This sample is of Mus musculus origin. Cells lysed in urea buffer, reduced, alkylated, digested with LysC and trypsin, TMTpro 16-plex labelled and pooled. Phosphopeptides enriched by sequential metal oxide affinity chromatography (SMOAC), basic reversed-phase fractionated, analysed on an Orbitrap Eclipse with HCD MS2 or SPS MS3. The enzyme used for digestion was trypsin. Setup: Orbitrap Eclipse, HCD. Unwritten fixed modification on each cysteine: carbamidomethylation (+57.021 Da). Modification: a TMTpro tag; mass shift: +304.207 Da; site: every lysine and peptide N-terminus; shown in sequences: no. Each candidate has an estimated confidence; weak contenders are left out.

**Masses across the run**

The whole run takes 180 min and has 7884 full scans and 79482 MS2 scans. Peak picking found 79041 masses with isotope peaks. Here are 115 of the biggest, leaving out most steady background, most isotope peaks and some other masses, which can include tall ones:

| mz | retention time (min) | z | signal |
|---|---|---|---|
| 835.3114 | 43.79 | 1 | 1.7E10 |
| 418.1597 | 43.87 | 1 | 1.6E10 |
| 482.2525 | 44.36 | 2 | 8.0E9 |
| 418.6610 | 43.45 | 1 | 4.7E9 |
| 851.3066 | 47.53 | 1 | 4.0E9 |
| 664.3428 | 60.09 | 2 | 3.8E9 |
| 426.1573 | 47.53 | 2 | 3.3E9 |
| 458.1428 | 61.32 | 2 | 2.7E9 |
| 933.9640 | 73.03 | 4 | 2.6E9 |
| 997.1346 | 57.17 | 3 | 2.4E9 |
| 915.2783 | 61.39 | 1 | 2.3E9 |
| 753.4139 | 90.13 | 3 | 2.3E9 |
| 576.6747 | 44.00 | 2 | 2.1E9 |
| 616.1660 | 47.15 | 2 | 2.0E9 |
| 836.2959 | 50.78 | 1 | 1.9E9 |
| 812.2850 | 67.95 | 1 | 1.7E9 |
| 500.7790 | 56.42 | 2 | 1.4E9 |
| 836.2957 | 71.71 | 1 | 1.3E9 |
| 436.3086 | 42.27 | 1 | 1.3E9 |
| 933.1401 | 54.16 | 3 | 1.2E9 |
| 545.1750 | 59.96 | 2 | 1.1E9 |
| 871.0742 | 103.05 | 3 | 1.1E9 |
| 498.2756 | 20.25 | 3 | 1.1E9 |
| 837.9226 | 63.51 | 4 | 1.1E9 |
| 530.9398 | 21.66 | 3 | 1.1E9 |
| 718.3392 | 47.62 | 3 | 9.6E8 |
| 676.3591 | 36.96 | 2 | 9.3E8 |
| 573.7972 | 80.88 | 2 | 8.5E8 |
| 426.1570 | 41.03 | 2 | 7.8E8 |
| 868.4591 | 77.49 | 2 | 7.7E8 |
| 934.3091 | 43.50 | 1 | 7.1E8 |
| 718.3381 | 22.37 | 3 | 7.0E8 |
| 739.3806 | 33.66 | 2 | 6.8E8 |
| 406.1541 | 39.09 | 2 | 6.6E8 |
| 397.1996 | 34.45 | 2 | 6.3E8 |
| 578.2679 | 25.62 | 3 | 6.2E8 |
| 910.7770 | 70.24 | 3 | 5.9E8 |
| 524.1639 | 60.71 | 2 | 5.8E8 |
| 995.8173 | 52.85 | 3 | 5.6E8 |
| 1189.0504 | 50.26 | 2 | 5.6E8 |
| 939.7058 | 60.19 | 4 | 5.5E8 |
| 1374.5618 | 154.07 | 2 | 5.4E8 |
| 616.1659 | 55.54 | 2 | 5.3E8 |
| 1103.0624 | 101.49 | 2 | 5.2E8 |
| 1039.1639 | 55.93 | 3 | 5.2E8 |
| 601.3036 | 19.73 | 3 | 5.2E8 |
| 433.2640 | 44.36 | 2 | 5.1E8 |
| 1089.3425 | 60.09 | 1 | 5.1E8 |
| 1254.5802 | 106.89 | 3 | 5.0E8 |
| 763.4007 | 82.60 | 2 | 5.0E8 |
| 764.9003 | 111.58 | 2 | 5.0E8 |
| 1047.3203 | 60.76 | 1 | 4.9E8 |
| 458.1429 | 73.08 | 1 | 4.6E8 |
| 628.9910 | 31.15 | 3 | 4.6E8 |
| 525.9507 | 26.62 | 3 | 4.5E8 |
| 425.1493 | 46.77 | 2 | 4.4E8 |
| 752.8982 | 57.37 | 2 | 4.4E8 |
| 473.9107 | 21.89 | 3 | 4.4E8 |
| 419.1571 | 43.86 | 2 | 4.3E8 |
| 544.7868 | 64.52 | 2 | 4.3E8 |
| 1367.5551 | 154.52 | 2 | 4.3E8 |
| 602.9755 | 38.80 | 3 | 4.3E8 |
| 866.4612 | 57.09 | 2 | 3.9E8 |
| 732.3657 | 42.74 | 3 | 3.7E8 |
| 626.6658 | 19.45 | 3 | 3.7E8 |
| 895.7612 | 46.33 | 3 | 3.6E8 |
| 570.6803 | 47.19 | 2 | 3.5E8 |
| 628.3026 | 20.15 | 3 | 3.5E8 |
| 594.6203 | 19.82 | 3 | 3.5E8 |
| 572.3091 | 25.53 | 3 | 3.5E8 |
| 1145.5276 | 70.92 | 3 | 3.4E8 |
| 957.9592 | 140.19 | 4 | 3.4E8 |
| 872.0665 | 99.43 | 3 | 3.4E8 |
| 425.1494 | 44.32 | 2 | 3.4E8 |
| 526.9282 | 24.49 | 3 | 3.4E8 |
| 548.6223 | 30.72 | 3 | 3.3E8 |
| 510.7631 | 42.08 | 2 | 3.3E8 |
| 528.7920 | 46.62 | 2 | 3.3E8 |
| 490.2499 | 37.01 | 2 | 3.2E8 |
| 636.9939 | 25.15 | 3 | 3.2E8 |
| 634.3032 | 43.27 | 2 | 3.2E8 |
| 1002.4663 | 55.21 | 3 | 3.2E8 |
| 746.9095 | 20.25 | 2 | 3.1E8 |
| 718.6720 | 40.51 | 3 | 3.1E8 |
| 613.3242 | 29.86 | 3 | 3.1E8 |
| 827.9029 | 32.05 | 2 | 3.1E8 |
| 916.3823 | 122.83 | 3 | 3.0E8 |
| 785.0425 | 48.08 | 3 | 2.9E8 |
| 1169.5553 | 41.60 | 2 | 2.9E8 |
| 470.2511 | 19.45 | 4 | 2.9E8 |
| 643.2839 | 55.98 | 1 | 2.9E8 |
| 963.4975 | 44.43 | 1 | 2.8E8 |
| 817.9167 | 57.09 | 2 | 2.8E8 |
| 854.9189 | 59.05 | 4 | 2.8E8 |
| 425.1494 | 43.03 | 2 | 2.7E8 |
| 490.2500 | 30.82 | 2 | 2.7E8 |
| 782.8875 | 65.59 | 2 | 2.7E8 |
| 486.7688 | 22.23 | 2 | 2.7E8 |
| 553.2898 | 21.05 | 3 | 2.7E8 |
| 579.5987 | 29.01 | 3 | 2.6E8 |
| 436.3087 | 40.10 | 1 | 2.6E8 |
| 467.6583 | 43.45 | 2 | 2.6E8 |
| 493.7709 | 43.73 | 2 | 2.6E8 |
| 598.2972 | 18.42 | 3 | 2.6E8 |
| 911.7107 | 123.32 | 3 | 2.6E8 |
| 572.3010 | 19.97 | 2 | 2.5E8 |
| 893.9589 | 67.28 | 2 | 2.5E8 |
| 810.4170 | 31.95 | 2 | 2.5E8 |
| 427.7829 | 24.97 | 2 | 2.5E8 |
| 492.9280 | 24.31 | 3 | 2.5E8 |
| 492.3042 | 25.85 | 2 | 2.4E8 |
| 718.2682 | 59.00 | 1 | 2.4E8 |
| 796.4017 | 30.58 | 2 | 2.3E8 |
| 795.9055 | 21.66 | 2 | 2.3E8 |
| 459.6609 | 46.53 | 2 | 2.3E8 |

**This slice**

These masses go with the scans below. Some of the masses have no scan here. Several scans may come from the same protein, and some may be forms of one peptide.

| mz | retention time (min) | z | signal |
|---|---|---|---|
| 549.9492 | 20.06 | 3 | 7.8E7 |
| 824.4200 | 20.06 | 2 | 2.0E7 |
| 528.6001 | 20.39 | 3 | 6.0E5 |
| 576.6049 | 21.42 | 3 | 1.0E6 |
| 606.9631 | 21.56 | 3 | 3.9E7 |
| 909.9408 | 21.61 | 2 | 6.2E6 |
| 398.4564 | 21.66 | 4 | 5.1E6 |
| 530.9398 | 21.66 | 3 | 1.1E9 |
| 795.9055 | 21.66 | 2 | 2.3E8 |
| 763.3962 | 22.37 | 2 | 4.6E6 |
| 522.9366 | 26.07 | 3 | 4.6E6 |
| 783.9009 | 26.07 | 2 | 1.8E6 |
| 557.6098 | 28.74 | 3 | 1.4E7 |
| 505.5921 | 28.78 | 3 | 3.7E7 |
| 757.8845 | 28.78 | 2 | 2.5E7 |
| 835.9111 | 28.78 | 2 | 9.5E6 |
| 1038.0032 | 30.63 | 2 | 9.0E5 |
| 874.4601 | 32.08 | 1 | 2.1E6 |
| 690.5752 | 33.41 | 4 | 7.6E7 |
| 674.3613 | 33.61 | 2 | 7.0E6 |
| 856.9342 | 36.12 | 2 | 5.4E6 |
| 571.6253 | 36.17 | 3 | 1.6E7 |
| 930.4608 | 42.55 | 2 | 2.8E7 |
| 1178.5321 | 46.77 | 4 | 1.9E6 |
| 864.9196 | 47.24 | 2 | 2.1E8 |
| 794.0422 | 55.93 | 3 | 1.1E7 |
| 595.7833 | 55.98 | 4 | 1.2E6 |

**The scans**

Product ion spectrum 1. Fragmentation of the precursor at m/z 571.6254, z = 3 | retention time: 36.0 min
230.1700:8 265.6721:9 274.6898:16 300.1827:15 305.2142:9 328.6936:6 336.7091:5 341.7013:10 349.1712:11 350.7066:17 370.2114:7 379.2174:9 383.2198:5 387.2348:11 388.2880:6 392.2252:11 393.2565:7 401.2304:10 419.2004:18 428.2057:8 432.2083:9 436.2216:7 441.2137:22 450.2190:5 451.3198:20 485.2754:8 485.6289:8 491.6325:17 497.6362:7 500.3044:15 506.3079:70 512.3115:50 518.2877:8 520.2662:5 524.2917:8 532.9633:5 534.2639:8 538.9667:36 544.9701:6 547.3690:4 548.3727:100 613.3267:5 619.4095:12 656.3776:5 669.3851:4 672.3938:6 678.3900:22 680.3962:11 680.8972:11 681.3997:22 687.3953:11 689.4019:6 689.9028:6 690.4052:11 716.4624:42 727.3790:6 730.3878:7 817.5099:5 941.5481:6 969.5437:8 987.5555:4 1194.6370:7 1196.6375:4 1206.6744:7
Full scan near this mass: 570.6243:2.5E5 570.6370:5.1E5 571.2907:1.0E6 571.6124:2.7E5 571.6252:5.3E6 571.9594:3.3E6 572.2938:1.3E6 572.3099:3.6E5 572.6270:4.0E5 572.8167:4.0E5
Peptide: S(+79.97)RS(+79.97)TTPAPK
Conf.: fairly high
Alternatives: S(+79.97)RST(+79.97)TPAPK (very low); S(+79.97)RSTT(+79.97)PAPK (very low)
Source protein: Serine/arginine repetitive matrix protein 2 (Srrm2, Q8BTI8)
Marked peaks (best match): b2-H3PO4^2 265.67 | y2^2 274.69 | whole tag 305.21 | b3-H3PO4^2 349.17 | b5-H3PO4^2 450.22 | y1 451.32 | b7-H3PO4^2 534.26 | parent-H3PO4^3 538.97 | y2 548.37 | y3 619.41 | y4 716.46 | y5 817.51

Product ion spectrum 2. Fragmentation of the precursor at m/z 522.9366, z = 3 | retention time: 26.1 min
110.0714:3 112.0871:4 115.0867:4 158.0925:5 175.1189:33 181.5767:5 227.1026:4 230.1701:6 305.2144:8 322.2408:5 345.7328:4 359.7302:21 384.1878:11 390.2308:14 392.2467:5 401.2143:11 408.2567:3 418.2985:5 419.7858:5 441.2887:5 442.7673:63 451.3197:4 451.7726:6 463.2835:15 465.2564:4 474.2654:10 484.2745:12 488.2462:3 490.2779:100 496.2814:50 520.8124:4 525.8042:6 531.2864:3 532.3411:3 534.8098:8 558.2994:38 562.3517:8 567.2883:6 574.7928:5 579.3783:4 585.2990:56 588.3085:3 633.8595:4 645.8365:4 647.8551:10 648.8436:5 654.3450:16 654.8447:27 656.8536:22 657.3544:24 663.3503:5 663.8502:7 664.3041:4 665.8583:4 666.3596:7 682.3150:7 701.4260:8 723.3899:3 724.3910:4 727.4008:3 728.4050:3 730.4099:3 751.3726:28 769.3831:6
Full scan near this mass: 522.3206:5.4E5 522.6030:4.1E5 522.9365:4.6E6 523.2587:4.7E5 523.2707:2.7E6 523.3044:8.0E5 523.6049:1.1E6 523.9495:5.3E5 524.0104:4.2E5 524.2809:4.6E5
Peptide: SAVRPS(+79.97)PSPER
Conf.: high
Alternatives: nothing close
Source protein: Serine/arginine repetitive matrix protein 2 (Srrm2, Q8BTI8)
Marked peaks: R-NH3 immonium 112.09 | y1-NH3 158.09 | y1 175.12 | int. PE 227.10 | whole tag 305.21 | b4^2 359.73 | y3-NH3 384.19 | b1 392.25 | y3 401.21 | b5^2 408.26 | b6-H3PO4^2 442.77 | b2 463.28 | y4 488.25 | parent-H3PO4^3 490.28 | b8-H3PO4^2 534.81 | b3 562.35 | y5-H2O 567.29 | b8-H2O^2 574.79 | y5 585.30 | b10-H3PO4^2 647.86 | b4-NH3 701.43 | y7-H3PO4 751.37

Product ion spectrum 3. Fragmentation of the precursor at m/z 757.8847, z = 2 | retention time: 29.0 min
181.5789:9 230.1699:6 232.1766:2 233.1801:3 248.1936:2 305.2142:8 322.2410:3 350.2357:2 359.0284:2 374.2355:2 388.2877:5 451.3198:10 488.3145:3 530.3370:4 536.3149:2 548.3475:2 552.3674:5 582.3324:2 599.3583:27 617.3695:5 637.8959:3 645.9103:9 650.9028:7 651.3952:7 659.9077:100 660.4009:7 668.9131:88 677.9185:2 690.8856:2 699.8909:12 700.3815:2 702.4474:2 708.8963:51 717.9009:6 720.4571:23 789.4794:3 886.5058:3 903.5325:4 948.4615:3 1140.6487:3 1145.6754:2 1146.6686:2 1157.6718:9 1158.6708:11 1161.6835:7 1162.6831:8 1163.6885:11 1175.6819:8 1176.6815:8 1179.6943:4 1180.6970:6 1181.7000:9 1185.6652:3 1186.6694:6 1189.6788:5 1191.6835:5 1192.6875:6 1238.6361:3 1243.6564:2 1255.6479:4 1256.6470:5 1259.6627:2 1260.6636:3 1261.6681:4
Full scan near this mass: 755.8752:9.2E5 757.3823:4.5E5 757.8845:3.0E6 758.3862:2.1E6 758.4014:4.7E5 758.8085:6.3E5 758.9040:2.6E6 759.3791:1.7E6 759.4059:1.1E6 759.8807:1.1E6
Peptide: S(+79.97)RS(+79.97)PATK
Conf.: high
Alternatives: nothing close
Source protein: Serine/arginine repetitive matrix protein 2 (Srrm2, Q8BTI8)
Marked peaks: whole tag 305.21 | y1 451.32 | b2-H3PO4 530.34 | y2 552.37 | y4-H2O 702.45 | parent-H3PO4^2 708.90 | y4 720.46 | y5-H3PO4 789.48

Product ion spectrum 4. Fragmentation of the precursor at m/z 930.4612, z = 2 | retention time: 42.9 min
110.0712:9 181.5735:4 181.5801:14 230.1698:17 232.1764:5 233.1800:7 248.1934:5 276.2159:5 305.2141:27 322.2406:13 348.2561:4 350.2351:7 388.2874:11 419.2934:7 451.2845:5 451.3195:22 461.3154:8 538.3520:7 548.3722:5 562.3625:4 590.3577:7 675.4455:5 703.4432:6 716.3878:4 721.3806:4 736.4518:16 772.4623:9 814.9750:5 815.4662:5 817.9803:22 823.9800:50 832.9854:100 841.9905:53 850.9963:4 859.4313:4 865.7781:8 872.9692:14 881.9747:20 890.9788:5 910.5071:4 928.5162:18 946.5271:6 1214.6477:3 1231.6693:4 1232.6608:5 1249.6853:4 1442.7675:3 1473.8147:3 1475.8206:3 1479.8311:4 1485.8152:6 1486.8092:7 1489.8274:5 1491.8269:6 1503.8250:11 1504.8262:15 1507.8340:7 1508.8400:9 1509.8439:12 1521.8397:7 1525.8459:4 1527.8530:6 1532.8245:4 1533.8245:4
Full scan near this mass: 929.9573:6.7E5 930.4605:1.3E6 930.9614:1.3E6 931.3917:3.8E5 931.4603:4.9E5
Peptide: REIS(+79.97)SS(+79.97)PTSK
Conf.: low
Alternatives: REISS(+79.97)S(+79.97)PTSK (very low); REIS(+79.97)S(+79.97)SPTSK (very low)
Source protein: Serine/arginine repetitive matrix protein 2 (Srrm2, Q8BTI8), if the peptide is right
Marked peaks (best match): whole tag 305.21 | y1 451.32 | b1 461.32 | y2 538.35 | a2 562.36 | b2 590.36 | a3 675.45 | b3 703.44 | y4 736.45 | b4-H3PO4 772.46

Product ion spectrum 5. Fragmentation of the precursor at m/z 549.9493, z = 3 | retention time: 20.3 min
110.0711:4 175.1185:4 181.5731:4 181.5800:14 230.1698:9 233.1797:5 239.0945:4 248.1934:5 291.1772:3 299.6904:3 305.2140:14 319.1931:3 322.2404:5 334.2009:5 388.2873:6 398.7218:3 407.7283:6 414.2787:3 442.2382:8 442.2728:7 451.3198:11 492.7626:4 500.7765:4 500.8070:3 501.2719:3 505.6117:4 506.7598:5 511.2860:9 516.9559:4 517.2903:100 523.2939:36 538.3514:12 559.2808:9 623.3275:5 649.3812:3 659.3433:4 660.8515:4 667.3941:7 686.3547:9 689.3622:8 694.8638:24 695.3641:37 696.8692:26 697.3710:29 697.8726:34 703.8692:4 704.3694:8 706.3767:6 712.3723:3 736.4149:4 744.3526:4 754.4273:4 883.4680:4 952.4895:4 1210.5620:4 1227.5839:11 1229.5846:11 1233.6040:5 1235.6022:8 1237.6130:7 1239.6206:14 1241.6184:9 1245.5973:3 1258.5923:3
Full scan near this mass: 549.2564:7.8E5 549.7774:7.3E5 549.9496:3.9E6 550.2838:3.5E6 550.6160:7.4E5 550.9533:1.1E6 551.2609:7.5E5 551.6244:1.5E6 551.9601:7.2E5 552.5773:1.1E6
Peptide: HRSES(+79.97)ESK
Conf.: fairly high
Alternatives: HRS(+79.97)ESESK (very low)
Source protein: Serine/arginine repetitive matrix protein 2 (Srrm2, Q8BTI8)
Marked peaks (best match): H immonium 110.07 | b2-NH3^2 291.18 | b2^2 299.69 | whole tag 305.21 | y3^2 334.20 | b4-H2O^2 398.72 | b4^2 407.73 | a1 414.28 | b5-H3PO4^2 442.24 | b1 442.27 | y1 451.32 | b6-H3PO4^2 506.76 | parent-H3PO4^3 517.29 | y2 538.35 | y3-H2O 649.38 | y3 667.39 | y4-H3PO4 736.41 | b5-H3PO4 883.47 | y6-H3PO4 952.49

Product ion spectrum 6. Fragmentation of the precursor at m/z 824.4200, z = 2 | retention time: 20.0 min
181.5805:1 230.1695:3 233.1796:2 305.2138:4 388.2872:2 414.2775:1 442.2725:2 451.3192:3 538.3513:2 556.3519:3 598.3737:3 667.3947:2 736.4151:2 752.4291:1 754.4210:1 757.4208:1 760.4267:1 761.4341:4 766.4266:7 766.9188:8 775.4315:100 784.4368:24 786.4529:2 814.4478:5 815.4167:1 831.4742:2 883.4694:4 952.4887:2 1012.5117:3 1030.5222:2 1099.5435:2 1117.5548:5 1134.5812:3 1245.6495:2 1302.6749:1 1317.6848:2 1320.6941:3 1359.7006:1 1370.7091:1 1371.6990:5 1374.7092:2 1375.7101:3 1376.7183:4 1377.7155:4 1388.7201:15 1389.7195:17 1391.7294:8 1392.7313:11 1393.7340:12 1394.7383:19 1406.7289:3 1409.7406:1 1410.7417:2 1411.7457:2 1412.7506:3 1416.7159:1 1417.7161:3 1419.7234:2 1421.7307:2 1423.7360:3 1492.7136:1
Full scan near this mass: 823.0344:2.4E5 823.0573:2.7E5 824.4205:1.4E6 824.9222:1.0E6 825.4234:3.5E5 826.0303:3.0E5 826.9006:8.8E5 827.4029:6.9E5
The same neutral mass as scan 5, at another charge and at about the same time. The peaks in common include scan 5's b1, y1, y2 and y3.
Peptide: HRSES(+79.97)ESK
Conf.: fairly high
Alternatives: HRS(+79.97)ESESK (very low)
Source protein: Serine/arginine repetitive matrix protein 2 (Srrm2, Q8BTI8)
Marked peaks (best match): whole tag 305.21 | a1 414.28 | b1 442.27 | y1 451.32 | y2 538.35 | b2 598.37 | y3 667.39 | y4-H3PO4 736.42 | parent-H3PO4^2 775.43 | a4 786.45 | b4 814.45 | parent-H2O^2 815.42 | b5-H3PO4 883.47 | y6-H3PO4 952.49 | b6-H3PO4 1012.51 | b7-H3PO4 1099.54

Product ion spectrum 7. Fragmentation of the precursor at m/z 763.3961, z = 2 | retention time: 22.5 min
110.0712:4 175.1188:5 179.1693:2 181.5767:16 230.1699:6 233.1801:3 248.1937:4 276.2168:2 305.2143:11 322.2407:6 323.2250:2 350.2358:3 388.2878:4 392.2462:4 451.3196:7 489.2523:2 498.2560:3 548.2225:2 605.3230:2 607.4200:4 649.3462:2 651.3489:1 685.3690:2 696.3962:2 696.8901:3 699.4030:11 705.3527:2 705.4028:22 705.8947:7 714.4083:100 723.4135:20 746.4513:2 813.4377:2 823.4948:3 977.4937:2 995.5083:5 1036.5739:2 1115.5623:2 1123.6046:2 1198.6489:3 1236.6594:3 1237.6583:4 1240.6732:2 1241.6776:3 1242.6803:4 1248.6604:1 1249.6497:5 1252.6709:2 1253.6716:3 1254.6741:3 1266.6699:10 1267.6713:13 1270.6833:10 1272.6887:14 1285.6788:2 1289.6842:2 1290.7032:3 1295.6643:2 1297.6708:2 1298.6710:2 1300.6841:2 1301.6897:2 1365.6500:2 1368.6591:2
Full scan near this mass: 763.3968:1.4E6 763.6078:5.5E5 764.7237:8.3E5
Peptide: SGSS(+79.97)SERK
Conf.: low
Alternatives: SGS(+79.97)SSERK (very low)
Source protein: Serine/arginine repetitive matrix protein 2 (Srrm2, Q8BTI8)
Marked peaks (best match): whole tag 305.21 | b1 392.25 | y1 451.32 | b7-H3PO4^2 489.25 | b4-H3PO4 605.32 | y2 607.42 | parent-H3PO4^2 714.41 | y4 823.49 | b7-H3PO4 977.49 | y7-H3PO4 1036.57

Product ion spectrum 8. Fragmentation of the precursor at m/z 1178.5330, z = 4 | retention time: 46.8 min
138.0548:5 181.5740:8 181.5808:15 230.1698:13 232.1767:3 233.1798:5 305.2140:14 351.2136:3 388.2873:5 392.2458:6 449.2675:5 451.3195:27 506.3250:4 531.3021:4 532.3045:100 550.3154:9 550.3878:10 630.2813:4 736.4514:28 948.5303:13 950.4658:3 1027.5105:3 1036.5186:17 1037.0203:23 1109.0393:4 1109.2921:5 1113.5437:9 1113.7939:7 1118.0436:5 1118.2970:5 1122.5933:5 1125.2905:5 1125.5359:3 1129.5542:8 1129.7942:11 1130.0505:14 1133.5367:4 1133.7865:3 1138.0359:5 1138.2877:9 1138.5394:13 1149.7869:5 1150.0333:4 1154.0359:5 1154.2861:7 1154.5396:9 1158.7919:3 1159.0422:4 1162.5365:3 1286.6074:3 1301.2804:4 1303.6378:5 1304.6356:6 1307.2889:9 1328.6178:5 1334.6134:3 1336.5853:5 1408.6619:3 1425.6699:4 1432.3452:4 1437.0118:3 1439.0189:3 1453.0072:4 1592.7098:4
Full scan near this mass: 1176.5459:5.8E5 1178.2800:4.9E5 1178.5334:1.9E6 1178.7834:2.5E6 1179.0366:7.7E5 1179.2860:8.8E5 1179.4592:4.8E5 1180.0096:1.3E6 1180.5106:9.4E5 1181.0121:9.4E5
Peptide: SGT(+79.97)PPRPGSVTNM(+15.99)QADECTAT(+79.97)PQRQSHSESSPDGEVK at M+1
Conf.: low
Alternatives: SGT(+79.97)PPRPGS(+79.97)VTNM(+15.99)QADECTATPQRQSHSESSPDGEVK at M+1 (very low); SGT(+79.97)PPRPGSVTNM(+15.99)QADECTATPQRQS(+79.97)HSESSPDGEVK at M+1 (very low)
Source protein: Serine/arginine repetitive matrix protein 2 (Srrm2, Q8BTI8), if the peptide is right
Marked peaks (best match): whole tag 305.21 | int. PPR 351.21 | b1 392.25 | b2 449.27 | y1 451.32 | b3-H3PO4 532.30 | y2 550.39 | b3 630.28 | y4 736.45 | y6 948.53 | y16-H2O^2 1027.51 | y16^2 1036.52 | y16^2 13C 1037.02 | y8 1122.59 | y18-NH3^2 1154.04 | y18-NH3^2 13C 1154.54 | y18^2 1162.54 | b10-NH3 1303.64 | b10-NH3 13C 1304.64

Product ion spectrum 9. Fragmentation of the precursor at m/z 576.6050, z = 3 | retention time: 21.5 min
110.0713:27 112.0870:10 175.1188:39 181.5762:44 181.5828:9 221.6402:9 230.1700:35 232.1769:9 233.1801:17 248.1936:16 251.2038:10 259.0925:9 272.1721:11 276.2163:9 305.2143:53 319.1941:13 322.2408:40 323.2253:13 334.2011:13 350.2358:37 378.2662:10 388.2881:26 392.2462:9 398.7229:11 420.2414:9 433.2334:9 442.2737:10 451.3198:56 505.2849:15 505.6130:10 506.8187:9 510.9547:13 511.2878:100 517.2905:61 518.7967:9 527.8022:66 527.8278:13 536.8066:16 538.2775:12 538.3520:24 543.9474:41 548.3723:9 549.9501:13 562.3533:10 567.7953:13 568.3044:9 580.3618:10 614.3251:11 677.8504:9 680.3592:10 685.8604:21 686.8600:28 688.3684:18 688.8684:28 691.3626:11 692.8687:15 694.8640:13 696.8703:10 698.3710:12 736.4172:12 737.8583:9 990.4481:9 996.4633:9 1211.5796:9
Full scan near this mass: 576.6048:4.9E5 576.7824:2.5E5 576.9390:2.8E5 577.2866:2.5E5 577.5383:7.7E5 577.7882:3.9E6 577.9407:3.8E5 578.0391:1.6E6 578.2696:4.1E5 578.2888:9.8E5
Against scan 5, this peptide measures about 79.97 Da heavier. Recurring here: scan 5's b1, y1, y2 and y3^2.
Peptide: HRS(+79.97)ES(+79.97)ESK
Conf.: low
Alternatives: HRS(+79.97)ESES(+79.97)K (low)
Source protein: Serine/arginine repetitive matrix protein 2 (Srrm2, Q8BTI8)
Marked peaks (best match): H immonium 110.07 | R-NH3 immonium 112.09 | b1^2 221.64 | whole tag 305.21 | y3^2 334.20 | b4-H3PO4^2 398.72 | y5-H3PO4^2 433.23 | b1 442.27 | y1 451.32 | y2 538.35 | parent-H3PO4^3 543.95 | b2-H2O 580.36 | y4-H3PO4 736.42

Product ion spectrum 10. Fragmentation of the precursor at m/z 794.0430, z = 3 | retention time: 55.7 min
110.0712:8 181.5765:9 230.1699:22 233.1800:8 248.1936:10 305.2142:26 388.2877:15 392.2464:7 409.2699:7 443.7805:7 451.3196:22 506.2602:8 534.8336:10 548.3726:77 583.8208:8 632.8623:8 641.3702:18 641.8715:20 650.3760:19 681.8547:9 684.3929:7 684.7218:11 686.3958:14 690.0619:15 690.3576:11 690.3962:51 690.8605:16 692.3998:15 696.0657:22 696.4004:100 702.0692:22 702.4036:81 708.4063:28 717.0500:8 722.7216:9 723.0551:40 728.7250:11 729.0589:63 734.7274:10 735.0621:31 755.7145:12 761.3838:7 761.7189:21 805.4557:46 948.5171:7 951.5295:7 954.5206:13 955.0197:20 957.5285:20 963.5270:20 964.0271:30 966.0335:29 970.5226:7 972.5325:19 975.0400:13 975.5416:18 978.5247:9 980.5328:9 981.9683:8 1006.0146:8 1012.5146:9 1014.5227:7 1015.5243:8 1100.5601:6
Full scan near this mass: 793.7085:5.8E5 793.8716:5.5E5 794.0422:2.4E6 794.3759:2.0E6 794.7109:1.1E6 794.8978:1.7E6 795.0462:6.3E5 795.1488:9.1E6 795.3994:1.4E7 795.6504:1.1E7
Peptide: SLRRS(+79.97)LS(+79.97)GSS(+79.97)PCPK
Conf.: medium
Alternatives: SLRRS(+79.97)LS(+79.97)GS(+79.97)SPCPK (very low)
Source protein: Serine/arginine repetitive matrix protein 2 (Srrm2, Q8BTI8)
Marked peaks (best match): whole tag 305.21 | b1 392.25 | b4^2 409.27 | b5-H3PO4^2 443.78 | y1 451.32 | y2 548.37 | b7-H3PO4^2 583.82 | y3-H2O 690.40 | y3 708.41 | parent-H3PO4^3 761.38 | y4 805.46

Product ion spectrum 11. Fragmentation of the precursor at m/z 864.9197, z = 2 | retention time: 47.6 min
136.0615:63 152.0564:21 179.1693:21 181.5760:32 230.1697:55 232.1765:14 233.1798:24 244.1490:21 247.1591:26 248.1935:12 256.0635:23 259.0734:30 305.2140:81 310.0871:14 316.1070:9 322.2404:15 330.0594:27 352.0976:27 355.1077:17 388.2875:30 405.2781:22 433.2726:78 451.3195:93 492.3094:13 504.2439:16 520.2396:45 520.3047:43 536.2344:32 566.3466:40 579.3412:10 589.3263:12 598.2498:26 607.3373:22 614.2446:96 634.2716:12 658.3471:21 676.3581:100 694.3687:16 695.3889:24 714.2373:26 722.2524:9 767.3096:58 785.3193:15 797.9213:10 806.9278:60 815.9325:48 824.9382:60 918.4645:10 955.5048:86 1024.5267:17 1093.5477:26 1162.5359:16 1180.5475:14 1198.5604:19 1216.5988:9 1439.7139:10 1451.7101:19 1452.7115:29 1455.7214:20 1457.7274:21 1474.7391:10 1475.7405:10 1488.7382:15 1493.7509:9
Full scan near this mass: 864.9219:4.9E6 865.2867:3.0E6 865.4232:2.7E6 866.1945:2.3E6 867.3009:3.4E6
Peptide: QSSS(+79.97)PYEDK
Conf.: high
Alternatives: nothing close
Source protein: Serine/arginine repetitive matrix protein 2 (Srrm2, Q8BTI8)
Marked peaks: whole tag 305.21 | a1 405.28 | b1 433.27 | y1 451.32 | a2 492.31 | b2 520.30 | y2 566.35 | a3 579.34 | b3-H2O 589.33 | b3 607.34 | b4-H3PO4 676.36 | y3 695.39 | parent-H3PO4^2 815.93 | y5 955.50 | y6-H3PO4 1024.53 | b8-H3PO4 1180.55

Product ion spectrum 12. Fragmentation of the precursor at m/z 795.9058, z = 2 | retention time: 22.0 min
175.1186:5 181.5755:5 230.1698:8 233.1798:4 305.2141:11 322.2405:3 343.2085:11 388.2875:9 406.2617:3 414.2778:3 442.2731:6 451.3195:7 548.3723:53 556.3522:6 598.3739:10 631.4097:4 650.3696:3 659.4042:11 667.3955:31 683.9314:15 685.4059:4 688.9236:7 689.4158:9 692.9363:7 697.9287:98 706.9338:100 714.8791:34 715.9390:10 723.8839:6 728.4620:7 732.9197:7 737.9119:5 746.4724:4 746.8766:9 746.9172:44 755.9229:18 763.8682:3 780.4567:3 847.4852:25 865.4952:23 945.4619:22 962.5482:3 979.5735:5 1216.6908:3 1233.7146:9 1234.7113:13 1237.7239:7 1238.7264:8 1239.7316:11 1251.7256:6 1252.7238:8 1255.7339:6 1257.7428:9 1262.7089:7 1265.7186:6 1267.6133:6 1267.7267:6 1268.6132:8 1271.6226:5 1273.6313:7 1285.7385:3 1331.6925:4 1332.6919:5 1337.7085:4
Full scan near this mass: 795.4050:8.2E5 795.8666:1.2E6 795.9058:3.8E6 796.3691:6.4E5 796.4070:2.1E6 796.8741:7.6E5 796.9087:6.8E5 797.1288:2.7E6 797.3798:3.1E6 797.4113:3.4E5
Peptide: HRS(+79.97)PT(+79.97)PK
Conf.: high
Alternatives: nothing close
Source protein: Serine/arginine repetitive matrix protein 2 (Srrm2, Q8BTI8)
Marked peaks: whole tag 305.21 | a1 414.28 | b1 442.27 | y1 451.32 | y2 548.37 | b2 598.37 | y3-H3PO4 631.41 | b3-H3PO4 667.40 | y4-H3PO4 728.46 | parent-H3PO4^2 746.92 | b5-H3PO4 945.46

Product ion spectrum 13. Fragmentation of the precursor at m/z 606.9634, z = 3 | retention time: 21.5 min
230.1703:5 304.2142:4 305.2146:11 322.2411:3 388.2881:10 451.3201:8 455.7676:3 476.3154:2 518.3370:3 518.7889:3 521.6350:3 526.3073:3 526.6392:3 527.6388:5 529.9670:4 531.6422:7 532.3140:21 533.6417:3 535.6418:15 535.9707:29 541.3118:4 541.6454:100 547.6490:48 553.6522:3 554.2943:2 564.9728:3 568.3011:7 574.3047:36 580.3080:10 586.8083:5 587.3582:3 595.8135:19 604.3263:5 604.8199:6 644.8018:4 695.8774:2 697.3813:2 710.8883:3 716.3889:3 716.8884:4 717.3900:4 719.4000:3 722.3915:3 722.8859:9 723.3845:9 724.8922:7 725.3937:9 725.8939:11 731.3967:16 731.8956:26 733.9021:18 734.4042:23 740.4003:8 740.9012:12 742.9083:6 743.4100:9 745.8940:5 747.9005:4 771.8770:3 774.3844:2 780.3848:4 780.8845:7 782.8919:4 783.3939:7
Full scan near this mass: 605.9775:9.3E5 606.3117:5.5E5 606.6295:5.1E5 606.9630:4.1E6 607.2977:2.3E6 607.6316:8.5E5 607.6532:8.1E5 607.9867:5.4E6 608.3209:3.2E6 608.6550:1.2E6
Peptide: GRS(+79.97)GS(+79.97)SSERK
Conf.: low
Alternatives: GRS(+79.97)GSSS(+79.97)ERK (very low); GRS(+79.97)GSS(+79.97)SERK (very low)
Source protein: Serine/arginine repetitive matrix protein 2 (Srrm2, Q8BTI8)
Marked peaks (best match): y2^2 304.21 | whole tag 305.21 | y1 451.32 | y5^2 455.77 | b2 518.34 | y7-H3PO4^2 518.79 | parent-H3PO4^3 574.30 | b3-H3PO4 587.36

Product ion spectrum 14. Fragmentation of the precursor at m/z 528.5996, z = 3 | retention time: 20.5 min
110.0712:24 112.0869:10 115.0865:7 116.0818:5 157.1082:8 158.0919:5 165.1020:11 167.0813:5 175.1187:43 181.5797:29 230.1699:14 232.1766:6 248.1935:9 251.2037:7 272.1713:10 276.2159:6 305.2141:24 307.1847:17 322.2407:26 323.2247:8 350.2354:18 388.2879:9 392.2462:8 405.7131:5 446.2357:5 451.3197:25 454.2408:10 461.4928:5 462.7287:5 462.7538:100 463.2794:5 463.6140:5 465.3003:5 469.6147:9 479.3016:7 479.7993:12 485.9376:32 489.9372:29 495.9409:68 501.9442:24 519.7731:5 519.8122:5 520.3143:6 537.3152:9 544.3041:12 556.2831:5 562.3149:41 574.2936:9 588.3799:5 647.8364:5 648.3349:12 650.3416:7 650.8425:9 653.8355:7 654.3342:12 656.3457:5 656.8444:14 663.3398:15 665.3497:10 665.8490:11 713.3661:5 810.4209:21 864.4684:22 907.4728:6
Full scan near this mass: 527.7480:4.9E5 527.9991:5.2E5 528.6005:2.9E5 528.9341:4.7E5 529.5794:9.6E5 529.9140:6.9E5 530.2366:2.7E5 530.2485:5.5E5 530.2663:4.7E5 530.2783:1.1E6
Peptide: SST(+79.97)PPRQSPSR
Conf.: medium
Alternatives: SS(+79.97)TPPRQSPSR (very low)
Source protein: Serine/arginine repetitive matrix protein 2 (Srrm2, Q8BTI8)
Marked peaks (best match): R-NH3 immonium 112.09 | y1-H2O 157.11 | y1-NH3 158.09 | y1 175.12 | whole tag 305.21 | b1 392.25 | y7-NH3^2 405.71 | y4 446.24 | y8-NH3^2 454.24 | y8^2 462.75 | parent-H3PO4^3 495.94 | y5-H2O 556.28 | b3-H3PO4 562.31 | y5 574.29 | b10-H3PO4^2 656.35 | y6-NH3 713.37 | y7-NH3 810.42 | y8-NH3 907.47

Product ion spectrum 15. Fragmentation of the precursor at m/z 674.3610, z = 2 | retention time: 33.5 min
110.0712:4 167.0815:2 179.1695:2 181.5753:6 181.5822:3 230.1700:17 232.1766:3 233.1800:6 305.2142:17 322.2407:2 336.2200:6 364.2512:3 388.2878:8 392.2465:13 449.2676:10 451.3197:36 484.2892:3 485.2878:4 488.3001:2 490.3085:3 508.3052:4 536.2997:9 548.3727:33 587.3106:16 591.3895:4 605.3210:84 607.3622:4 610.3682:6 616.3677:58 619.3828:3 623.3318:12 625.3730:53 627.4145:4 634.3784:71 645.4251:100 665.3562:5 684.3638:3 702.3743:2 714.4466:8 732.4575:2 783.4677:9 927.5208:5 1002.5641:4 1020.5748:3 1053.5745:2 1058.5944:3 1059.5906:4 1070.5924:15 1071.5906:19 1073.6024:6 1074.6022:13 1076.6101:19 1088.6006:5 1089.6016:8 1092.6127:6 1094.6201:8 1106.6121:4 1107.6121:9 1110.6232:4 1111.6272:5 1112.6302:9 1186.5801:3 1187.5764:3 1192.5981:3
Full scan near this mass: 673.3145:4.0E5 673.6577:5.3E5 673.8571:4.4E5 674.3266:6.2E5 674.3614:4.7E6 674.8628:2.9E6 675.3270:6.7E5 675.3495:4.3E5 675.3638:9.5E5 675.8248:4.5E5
Peptide: SGSS(+79.97)PPK
Conf.: high
Alternatives: nothing close
Source protein: Serine/arginine repetitive matrix protein 2 (Srrm2, Q8BTI8)
Marked peaks: whole tag 305.21 | a1 364.25 | b1 392.25 | b2 449.27 | y1 451.32 | a3 508.31 | b3 536.30 | y2 548.37 | b4-H3PO4 605.32 | parent-H3PO4^2 625.37 | y3-H2O 627.41 | y3 645.43 | parent-H2O^2 665.36 | b5-H3PO4 702.37 | y4-H3PO4 714.45

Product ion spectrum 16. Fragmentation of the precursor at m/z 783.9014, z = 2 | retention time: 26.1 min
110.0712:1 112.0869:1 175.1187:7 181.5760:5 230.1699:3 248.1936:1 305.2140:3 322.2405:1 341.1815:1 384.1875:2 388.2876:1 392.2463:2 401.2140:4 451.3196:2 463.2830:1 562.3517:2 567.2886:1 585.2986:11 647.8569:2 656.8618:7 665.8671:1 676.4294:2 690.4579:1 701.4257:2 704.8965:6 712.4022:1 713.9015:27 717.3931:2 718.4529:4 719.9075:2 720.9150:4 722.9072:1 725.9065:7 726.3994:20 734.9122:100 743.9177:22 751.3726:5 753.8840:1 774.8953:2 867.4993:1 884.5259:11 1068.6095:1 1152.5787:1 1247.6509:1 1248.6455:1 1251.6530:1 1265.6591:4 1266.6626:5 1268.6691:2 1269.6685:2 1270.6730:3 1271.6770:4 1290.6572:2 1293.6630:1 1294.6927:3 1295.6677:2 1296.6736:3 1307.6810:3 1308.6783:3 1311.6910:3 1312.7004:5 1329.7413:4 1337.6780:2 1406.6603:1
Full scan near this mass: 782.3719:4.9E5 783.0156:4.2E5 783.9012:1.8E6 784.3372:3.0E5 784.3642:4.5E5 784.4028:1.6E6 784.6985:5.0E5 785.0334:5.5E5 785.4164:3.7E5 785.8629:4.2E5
The same neutral mass as scan 2, at another charge and at about the same time. Shared peaks include scan 2's b1, b2, b3, y1, y3 and y5.
Peptide: SAVRPS(+79.97)PSPER
Conf.: high
Alternatives: nothing close
Source protein: Serine/arginine repetitive matrix protein 2 (Srrm2, Q8BTI8)
Marked peaks: R-NH3 immonium 112.09 | y1 175.12 | whole tag 305.21 | y3-NH3 384.19 | b1 392.25 | y3 401.21 | b2 463.28 | b3 562.35 | y5-H2O 567.29 | y5 585.30 | b10-H3PO4^2 647.86 | a4 690.46 | b4-NH3 701.43 | b4 718.45 | parent-H3PO4^2 734.91 | y7-H3PO4 751.37 | parent-H2O^2 774.90 | b6-H3PO4 884.53 | b8-H3PO4 1068.61

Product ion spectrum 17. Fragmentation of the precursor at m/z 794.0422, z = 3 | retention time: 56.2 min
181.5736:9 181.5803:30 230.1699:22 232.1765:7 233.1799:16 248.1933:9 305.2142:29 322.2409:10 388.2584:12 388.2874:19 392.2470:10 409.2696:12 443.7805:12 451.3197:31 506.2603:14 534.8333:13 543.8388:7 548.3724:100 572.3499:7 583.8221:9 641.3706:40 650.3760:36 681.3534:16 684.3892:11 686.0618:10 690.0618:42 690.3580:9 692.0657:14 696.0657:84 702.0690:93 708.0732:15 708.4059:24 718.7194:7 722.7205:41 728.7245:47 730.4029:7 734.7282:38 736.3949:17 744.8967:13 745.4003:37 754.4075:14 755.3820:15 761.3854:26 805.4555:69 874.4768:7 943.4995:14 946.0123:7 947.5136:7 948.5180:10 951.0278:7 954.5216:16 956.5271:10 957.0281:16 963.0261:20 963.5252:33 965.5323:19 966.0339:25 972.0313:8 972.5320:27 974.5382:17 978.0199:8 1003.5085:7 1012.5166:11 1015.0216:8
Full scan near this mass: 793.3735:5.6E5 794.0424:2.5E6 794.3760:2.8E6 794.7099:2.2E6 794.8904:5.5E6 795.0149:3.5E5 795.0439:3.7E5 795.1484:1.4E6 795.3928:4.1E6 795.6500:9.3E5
Peptide: SLRRS(+79.97)LSGS(+79.97)S(+79.97)PCPK
Conf.: fairly high
Alternatives: SLRRSLS(+79.97)GS(+79.97)S(+79.97)PCPK (very low); SLRRS(+79.97)LS(+79.97)GSS(+79.97)PCPK (very low)
Source protein: Serine/arginine repetitive matrix protein 2 (Srrm2, Q8BTI8)
Marked peaks (best match): whole tag 305.21 | b1 392.25 | b4^2 409.27 | b5-H3PO4^2 443.78 | y1 451.32 | b7-H3PO4^2 543.84 | y2 548.37 | b8-H3PO4^2 572.35 | b7-H2O^2 583.82 | y3 708.41 | parent-H3PO4^3 761.39 | y4 805.46 | y5-H3PO4 874.48

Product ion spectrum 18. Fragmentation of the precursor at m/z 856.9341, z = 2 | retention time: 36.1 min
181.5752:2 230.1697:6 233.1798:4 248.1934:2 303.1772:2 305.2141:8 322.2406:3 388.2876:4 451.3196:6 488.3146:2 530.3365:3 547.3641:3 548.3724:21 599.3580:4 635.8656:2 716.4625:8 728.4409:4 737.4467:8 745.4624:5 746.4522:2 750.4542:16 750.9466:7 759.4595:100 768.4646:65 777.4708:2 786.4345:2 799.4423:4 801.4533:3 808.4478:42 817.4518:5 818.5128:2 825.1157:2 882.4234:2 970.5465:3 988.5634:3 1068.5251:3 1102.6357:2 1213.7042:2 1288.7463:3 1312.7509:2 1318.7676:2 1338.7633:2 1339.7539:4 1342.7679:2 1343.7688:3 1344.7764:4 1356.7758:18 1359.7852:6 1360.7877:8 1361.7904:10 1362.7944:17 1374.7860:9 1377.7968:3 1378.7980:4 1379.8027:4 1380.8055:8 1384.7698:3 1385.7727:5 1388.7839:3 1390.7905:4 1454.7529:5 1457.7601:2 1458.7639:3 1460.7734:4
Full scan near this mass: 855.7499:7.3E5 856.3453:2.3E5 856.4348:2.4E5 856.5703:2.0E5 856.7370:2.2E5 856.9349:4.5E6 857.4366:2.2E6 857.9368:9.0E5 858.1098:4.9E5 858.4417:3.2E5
Peptide: S(+79.97)RSTT(+79.97)PAPK
Conf.: very low
Alternatives: S(+79.97)RS(+79.97)TTPAPK (very low); S(+79.97)RST(+79.97)TPAPK (very low); SRS(+79.97)TT(+79.97)PAPK (very low)
Source protein: Serine/arginine repetitive matrix protein 2 (Srrm2, Q8BTI8), if the peptide is right
Marked peaks (best match): whole tag 305.21 | y1 451.32 | b2-H3PO4 530.34 | y2 548.37 | y4 716.46 | y7-NH3 1068.53

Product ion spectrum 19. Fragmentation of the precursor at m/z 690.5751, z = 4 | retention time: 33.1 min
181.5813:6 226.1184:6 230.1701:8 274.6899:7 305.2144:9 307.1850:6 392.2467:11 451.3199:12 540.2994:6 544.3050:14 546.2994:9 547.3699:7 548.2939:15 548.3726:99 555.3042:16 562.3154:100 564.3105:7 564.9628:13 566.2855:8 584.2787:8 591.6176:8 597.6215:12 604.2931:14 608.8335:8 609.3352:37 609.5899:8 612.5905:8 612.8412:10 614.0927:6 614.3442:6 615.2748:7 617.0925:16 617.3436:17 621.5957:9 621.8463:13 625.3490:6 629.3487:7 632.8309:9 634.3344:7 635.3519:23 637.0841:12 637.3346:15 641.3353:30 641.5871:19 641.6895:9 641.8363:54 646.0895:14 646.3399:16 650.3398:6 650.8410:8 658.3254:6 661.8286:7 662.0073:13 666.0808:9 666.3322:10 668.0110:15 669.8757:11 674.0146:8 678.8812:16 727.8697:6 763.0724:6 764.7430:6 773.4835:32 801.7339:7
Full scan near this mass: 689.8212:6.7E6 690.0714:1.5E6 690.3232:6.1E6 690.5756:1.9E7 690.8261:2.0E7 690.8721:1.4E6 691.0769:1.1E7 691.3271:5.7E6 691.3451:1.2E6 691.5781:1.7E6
Peptide: SST(+79.97)PPRQS(+79.97)PSRSSS(+79.97)PQPK
Conf.: very low
Alternatives: SS(+79.97)TPPRQS(+79.97)PSRSSS(+79.97)PQPK (very low); SST(+79.97)PPRQS(+79.97)PSRS(+79.97)SSPQPK (very low); SST(+79.97)PPRQS(+79.97)PSRSS(+79.97)SPQPK (very low)
Source protein: Serine/arginine repetitive matrix protein 2 (Srrm2, Q8BTI8), if the peptide is right
Marked peaks (best match): y2^2 274.69 | whole tag 305.21 | b1 392.25 | y1 451.32 | y2 548.37 | b3-H3PO4 562.32 | b8-H3PO4^2 604.29 | parent-H3PO4^4 666.08 | parent-H3PO4^4 13C 666.33 | y10-H3PO4^2 678.88 | y10^2 727.87 | y4 773.48

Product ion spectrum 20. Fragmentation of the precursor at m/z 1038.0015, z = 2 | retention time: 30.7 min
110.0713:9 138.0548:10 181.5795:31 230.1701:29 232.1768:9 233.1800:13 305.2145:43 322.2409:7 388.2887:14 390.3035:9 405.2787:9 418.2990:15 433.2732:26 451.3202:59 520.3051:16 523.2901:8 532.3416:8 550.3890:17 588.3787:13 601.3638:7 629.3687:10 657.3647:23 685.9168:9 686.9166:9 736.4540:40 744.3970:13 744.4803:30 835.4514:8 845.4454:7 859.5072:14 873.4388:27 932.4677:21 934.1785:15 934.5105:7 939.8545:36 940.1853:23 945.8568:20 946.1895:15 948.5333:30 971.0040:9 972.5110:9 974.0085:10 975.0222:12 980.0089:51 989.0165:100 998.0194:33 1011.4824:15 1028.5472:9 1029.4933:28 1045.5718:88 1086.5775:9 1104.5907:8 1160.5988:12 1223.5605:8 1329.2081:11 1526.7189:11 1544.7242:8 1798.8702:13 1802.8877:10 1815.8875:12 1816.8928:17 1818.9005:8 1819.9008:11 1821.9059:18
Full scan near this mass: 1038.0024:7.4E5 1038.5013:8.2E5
Peptide: QSHSESS(+79.97)PDGEVK
Conf.: medium
Alternatives: QSHSES(+79.97)SPDGEVK (very low)
Source protein: Serine/arginine repetitive matrix protein 2 (Srrm2, Q8BTI8)
Marked peaks (best match): H immonium 110.07 | whole tag 305.21 | a1 405.28 | b1 433.27 | y1 451.32 | b2 520.31 | y2 550.39 | a3 629.37 | b3 657.36 | y4 736.45 | b4 744.40 | a5 845.45 | b5 873.44 | y6 948.53 | parent-H3PO4^2 989.02 | parent-NH3^2 1029.49 | y8-H3PO4 1104.59 | b12-H3PO4 1526.72

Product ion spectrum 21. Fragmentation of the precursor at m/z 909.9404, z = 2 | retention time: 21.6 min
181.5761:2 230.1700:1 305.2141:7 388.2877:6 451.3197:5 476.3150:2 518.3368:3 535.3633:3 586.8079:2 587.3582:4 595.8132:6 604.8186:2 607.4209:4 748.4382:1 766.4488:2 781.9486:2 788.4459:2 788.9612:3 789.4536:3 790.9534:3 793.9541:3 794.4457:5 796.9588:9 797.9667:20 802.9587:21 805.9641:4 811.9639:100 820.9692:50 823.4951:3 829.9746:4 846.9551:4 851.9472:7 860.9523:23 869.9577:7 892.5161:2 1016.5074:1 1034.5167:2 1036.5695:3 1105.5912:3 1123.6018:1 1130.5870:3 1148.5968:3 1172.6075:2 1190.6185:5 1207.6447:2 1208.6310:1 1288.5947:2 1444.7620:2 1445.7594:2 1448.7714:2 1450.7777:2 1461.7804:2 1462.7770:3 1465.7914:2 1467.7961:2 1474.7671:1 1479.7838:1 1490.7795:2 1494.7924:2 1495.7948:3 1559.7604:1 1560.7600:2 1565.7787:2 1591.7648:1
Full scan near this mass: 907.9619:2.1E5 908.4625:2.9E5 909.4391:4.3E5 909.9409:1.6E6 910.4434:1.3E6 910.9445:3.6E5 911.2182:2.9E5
Peptide: GRS(+79.97)GSS(+79.97)SERK
Conf.: medium
Alternatives: GRS(+79.97)GS(+79.97)SSERK (very low)
Source protein: Serine/arginine repetitive matrix protein 2 (Srrm2, Q8BTI8)
Marked peaks (best match): whole tag 305.21 | y1 451.32 | b2 518.34 | b3-H3PO4 587.36 | y2 607.42 | y4 823.50 | parent-H3PO4^2 860.95 | y5-H3PO4 892.52 | y7-H3PO4 1036.57

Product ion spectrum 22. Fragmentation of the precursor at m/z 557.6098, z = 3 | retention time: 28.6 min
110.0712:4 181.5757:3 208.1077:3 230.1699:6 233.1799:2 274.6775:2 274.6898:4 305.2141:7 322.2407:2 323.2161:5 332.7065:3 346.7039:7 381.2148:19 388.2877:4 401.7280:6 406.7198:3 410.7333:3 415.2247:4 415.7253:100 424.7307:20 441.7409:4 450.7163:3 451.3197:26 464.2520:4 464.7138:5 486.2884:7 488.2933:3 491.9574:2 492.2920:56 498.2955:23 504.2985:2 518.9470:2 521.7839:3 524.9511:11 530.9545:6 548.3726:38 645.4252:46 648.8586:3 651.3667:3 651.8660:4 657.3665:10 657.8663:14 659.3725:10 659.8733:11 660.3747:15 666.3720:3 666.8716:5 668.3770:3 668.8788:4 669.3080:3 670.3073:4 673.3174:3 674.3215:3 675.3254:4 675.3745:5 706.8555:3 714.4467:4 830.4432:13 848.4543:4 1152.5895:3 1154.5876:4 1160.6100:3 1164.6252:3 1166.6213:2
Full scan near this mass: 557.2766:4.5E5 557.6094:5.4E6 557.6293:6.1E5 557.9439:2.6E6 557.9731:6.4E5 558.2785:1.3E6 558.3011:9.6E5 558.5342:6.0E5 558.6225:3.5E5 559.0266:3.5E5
Compared with scan 15, the neutral mass is about 323.10 Da heavier. The peaks in common include that scan's y1, y2 and y3.
Peptide: SRSGS(+79.97)S(+79.97)PPK
Conf.: high
Alternatives: nothing close
Source protein: Serine/arginine repetitive matrix protein 2 (Srrm2, Q8BTI8)
Marked peaks: b2^2 274.68 | y2^2 274.69 | whole tag 305.21 | y3^2 323.22 | b4^2 346.70 | b5-H3PO4^2 381.21 | y4^2 406.72 | y1 451.32 | b6-H3PO4^2 464.71 | parent-H3PO4^3 524.95 | y2 548.37 | y3 645.43 | b4-NH3 675.37 | y4-H3PO4 714.45

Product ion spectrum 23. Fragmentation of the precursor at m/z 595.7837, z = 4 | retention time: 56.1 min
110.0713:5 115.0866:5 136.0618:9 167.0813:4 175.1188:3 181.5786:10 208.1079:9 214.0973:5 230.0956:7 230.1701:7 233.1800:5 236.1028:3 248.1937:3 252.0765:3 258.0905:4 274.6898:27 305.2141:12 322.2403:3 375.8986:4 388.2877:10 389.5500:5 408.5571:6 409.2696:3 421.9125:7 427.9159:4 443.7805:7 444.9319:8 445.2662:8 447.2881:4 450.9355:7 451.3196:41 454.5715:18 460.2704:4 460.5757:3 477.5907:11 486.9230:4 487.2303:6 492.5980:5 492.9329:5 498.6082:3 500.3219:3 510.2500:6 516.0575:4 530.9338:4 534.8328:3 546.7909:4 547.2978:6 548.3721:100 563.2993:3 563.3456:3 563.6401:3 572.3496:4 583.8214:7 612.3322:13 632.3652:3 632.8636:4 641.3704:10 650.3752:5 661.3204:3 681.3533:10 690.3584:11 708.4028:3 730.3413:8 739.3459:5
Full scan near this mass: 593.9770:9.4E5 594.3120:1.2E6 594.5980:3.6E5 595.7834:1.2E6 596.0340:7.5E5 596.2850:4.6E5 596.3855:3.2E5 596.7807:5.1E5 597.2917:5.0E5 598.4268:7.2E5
The same neutral mass as scan 17, in a different charge state and at about the same time. A modification may sit on another residue here, which would move the fragments between the two sites. The peaks in common include that scan's b4^2, y1, y2 and y3.
Peptide: SLRRS(+79.97)LS(+79.97)GSS(+79.97)PCPK
Conf.: medium
Alternatives: SLRRS(+79.97)LS(+79.97)GS(+79.97)SPCPK (very low); S(+79.97)LRRSLS(+79.97)GSS(+79.97)PCPK (very low)
Source protein: Serine/arginine repetitive matrix protein 2 (Srrm2, Q8BTI8)
Marked peaks (best match): int. PC-CO 230.10 | int. PC 258.09 | y2^2 274.69 | whole tag 305.21 | b4^2 409.27 | b5-H3PO4^2 443.78 | y1 451.32 | b6-H3PO4^2 500.32 | y2 548.37 | b7-H3PO4^2 583.82 | b8-H3PO4^2 612.33 | b8^2 661.32 | y3 708.40 | b10-H3PO4^2 739.35

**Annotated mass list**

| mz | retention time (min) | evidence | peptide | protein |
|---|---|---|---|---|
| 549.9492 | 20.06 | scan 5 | HRSES(+79.97)ESK (site uncertain) | Srrm2 |
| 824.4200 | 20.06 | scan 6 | HRSES(+79.97)ESK (site uncertain) | Srrm2 |
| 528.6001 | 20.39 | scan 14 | SST(+79.97)PPRQSPSR (site uncertain) | Srrm2 |
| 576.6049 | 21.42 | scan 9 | HRS(+79.97)ES(+79.97)ESK (site uncertain) | Srrm2 |
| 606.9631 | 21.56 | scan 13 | GRS(+79.97)GS(+79.97)SSERK (site uncertain) | Srrm2 |
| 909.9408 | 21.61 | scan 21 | GRS(+79.97)GSS(+79.97)SERK (site uncertain) | Srrm2 |
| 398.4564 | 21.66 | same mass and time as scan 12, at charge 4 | HRS(+79.97)PT(+79.97)PK | Srrm2 |
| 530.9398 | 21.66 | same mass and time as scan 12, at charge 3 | HRS(+79.97)PT(+79.97)PK | Srrm2 |
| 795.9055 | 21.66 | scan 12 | HRS(+79.97)PT(+79.97)PK | Srrm2 |
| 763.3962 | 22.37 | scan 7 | SGSS(+79.97)SERK (site uncertain) | Srrm2 |
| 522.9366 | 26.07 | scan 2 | SAVRPS(+79.97)PSPER | Srrm2 |
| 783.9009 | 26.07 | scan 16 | SAVRPS(+79.97)PSPER | Srrm2 |
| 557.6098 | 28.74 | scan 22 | SRSGS(+79.97)S(+79.97)PPK | Srrm2 |
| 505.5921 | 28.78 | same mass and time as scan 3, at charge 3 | S(+79.97)RS(+79.97)PATK | Srrm2 |
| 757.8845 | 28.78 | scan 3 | S(+79.97)RS(+79.97)PATK | Srrm2 |
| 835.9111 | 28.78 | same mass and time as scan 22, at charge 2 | SRSGS(+79.97)S(+79.97)PPK | Srrm2 |
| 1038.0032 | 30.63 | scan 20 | QSHSESS(+79.97)PDGEVK (site uncertain) | Srrm2 |
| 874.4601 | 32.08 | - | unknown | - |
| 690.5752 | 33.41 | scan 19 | SST(+79.97)PPRQS(+79.97)PSRSSS(+79.97)PQPK (only a guess) | Srrm2, if the peptide is right |
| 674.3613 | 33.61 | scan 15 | SGSS(+79.97)PPK | Srrm2 |
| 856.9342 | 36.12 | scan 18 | S(+79.97)RSTT(+79.97)PAPK (only a guess) | Srrm2, if the peptide is right |
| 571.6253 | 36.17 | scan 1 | S(+79.97)RS(+79.97)TTPAPK (site uncertain) | Srrm2 |
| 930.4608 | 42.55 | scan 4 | REIS(+79.97)SS(+79.97)PTSK (only a guess) | Srrm2, if the peptide is right |
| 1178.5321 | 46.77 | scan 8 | SGT(+79.97)PPRPGSVTNM(+15.99)QADECTAT(+79.97)PQRQSHSESSPDGEVK at M+1 (only a guess) | Srrm2, if the peptide is right |
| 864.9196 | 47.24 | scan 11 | QSSS(+79.97)PYEDK | Srrm2 |
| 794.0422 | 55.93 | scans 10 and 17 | SLRRS(+79.97)LSGS(+79.97)S(+79.97)PCPK (site uncertain) | Srrm2 |
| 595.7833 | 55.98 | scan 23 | SLRRS(+79.97)LS(+79.97)GSS(+79.97)PCPK (site uncertain) | Srrm2 |

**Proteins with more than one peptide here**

- Scans 1, 2, 3, 5, 6, 7, 9, 10, 11, 12, 13, 14, 15, 16, 17, 20, 21, 22 and 23: 13 peptides of Serine/arginine repetitive matrix protein 2 (Srrm2, Q8BTI8). These scans cover residues 218-225, 229-235, 248-256, 330-338, 344-354, 482-488, 720-729, 769-782, 792-800, 845-857 and 875-885 of its 2703 residues. Scans 4, 8, 18 and 19 may belong here too.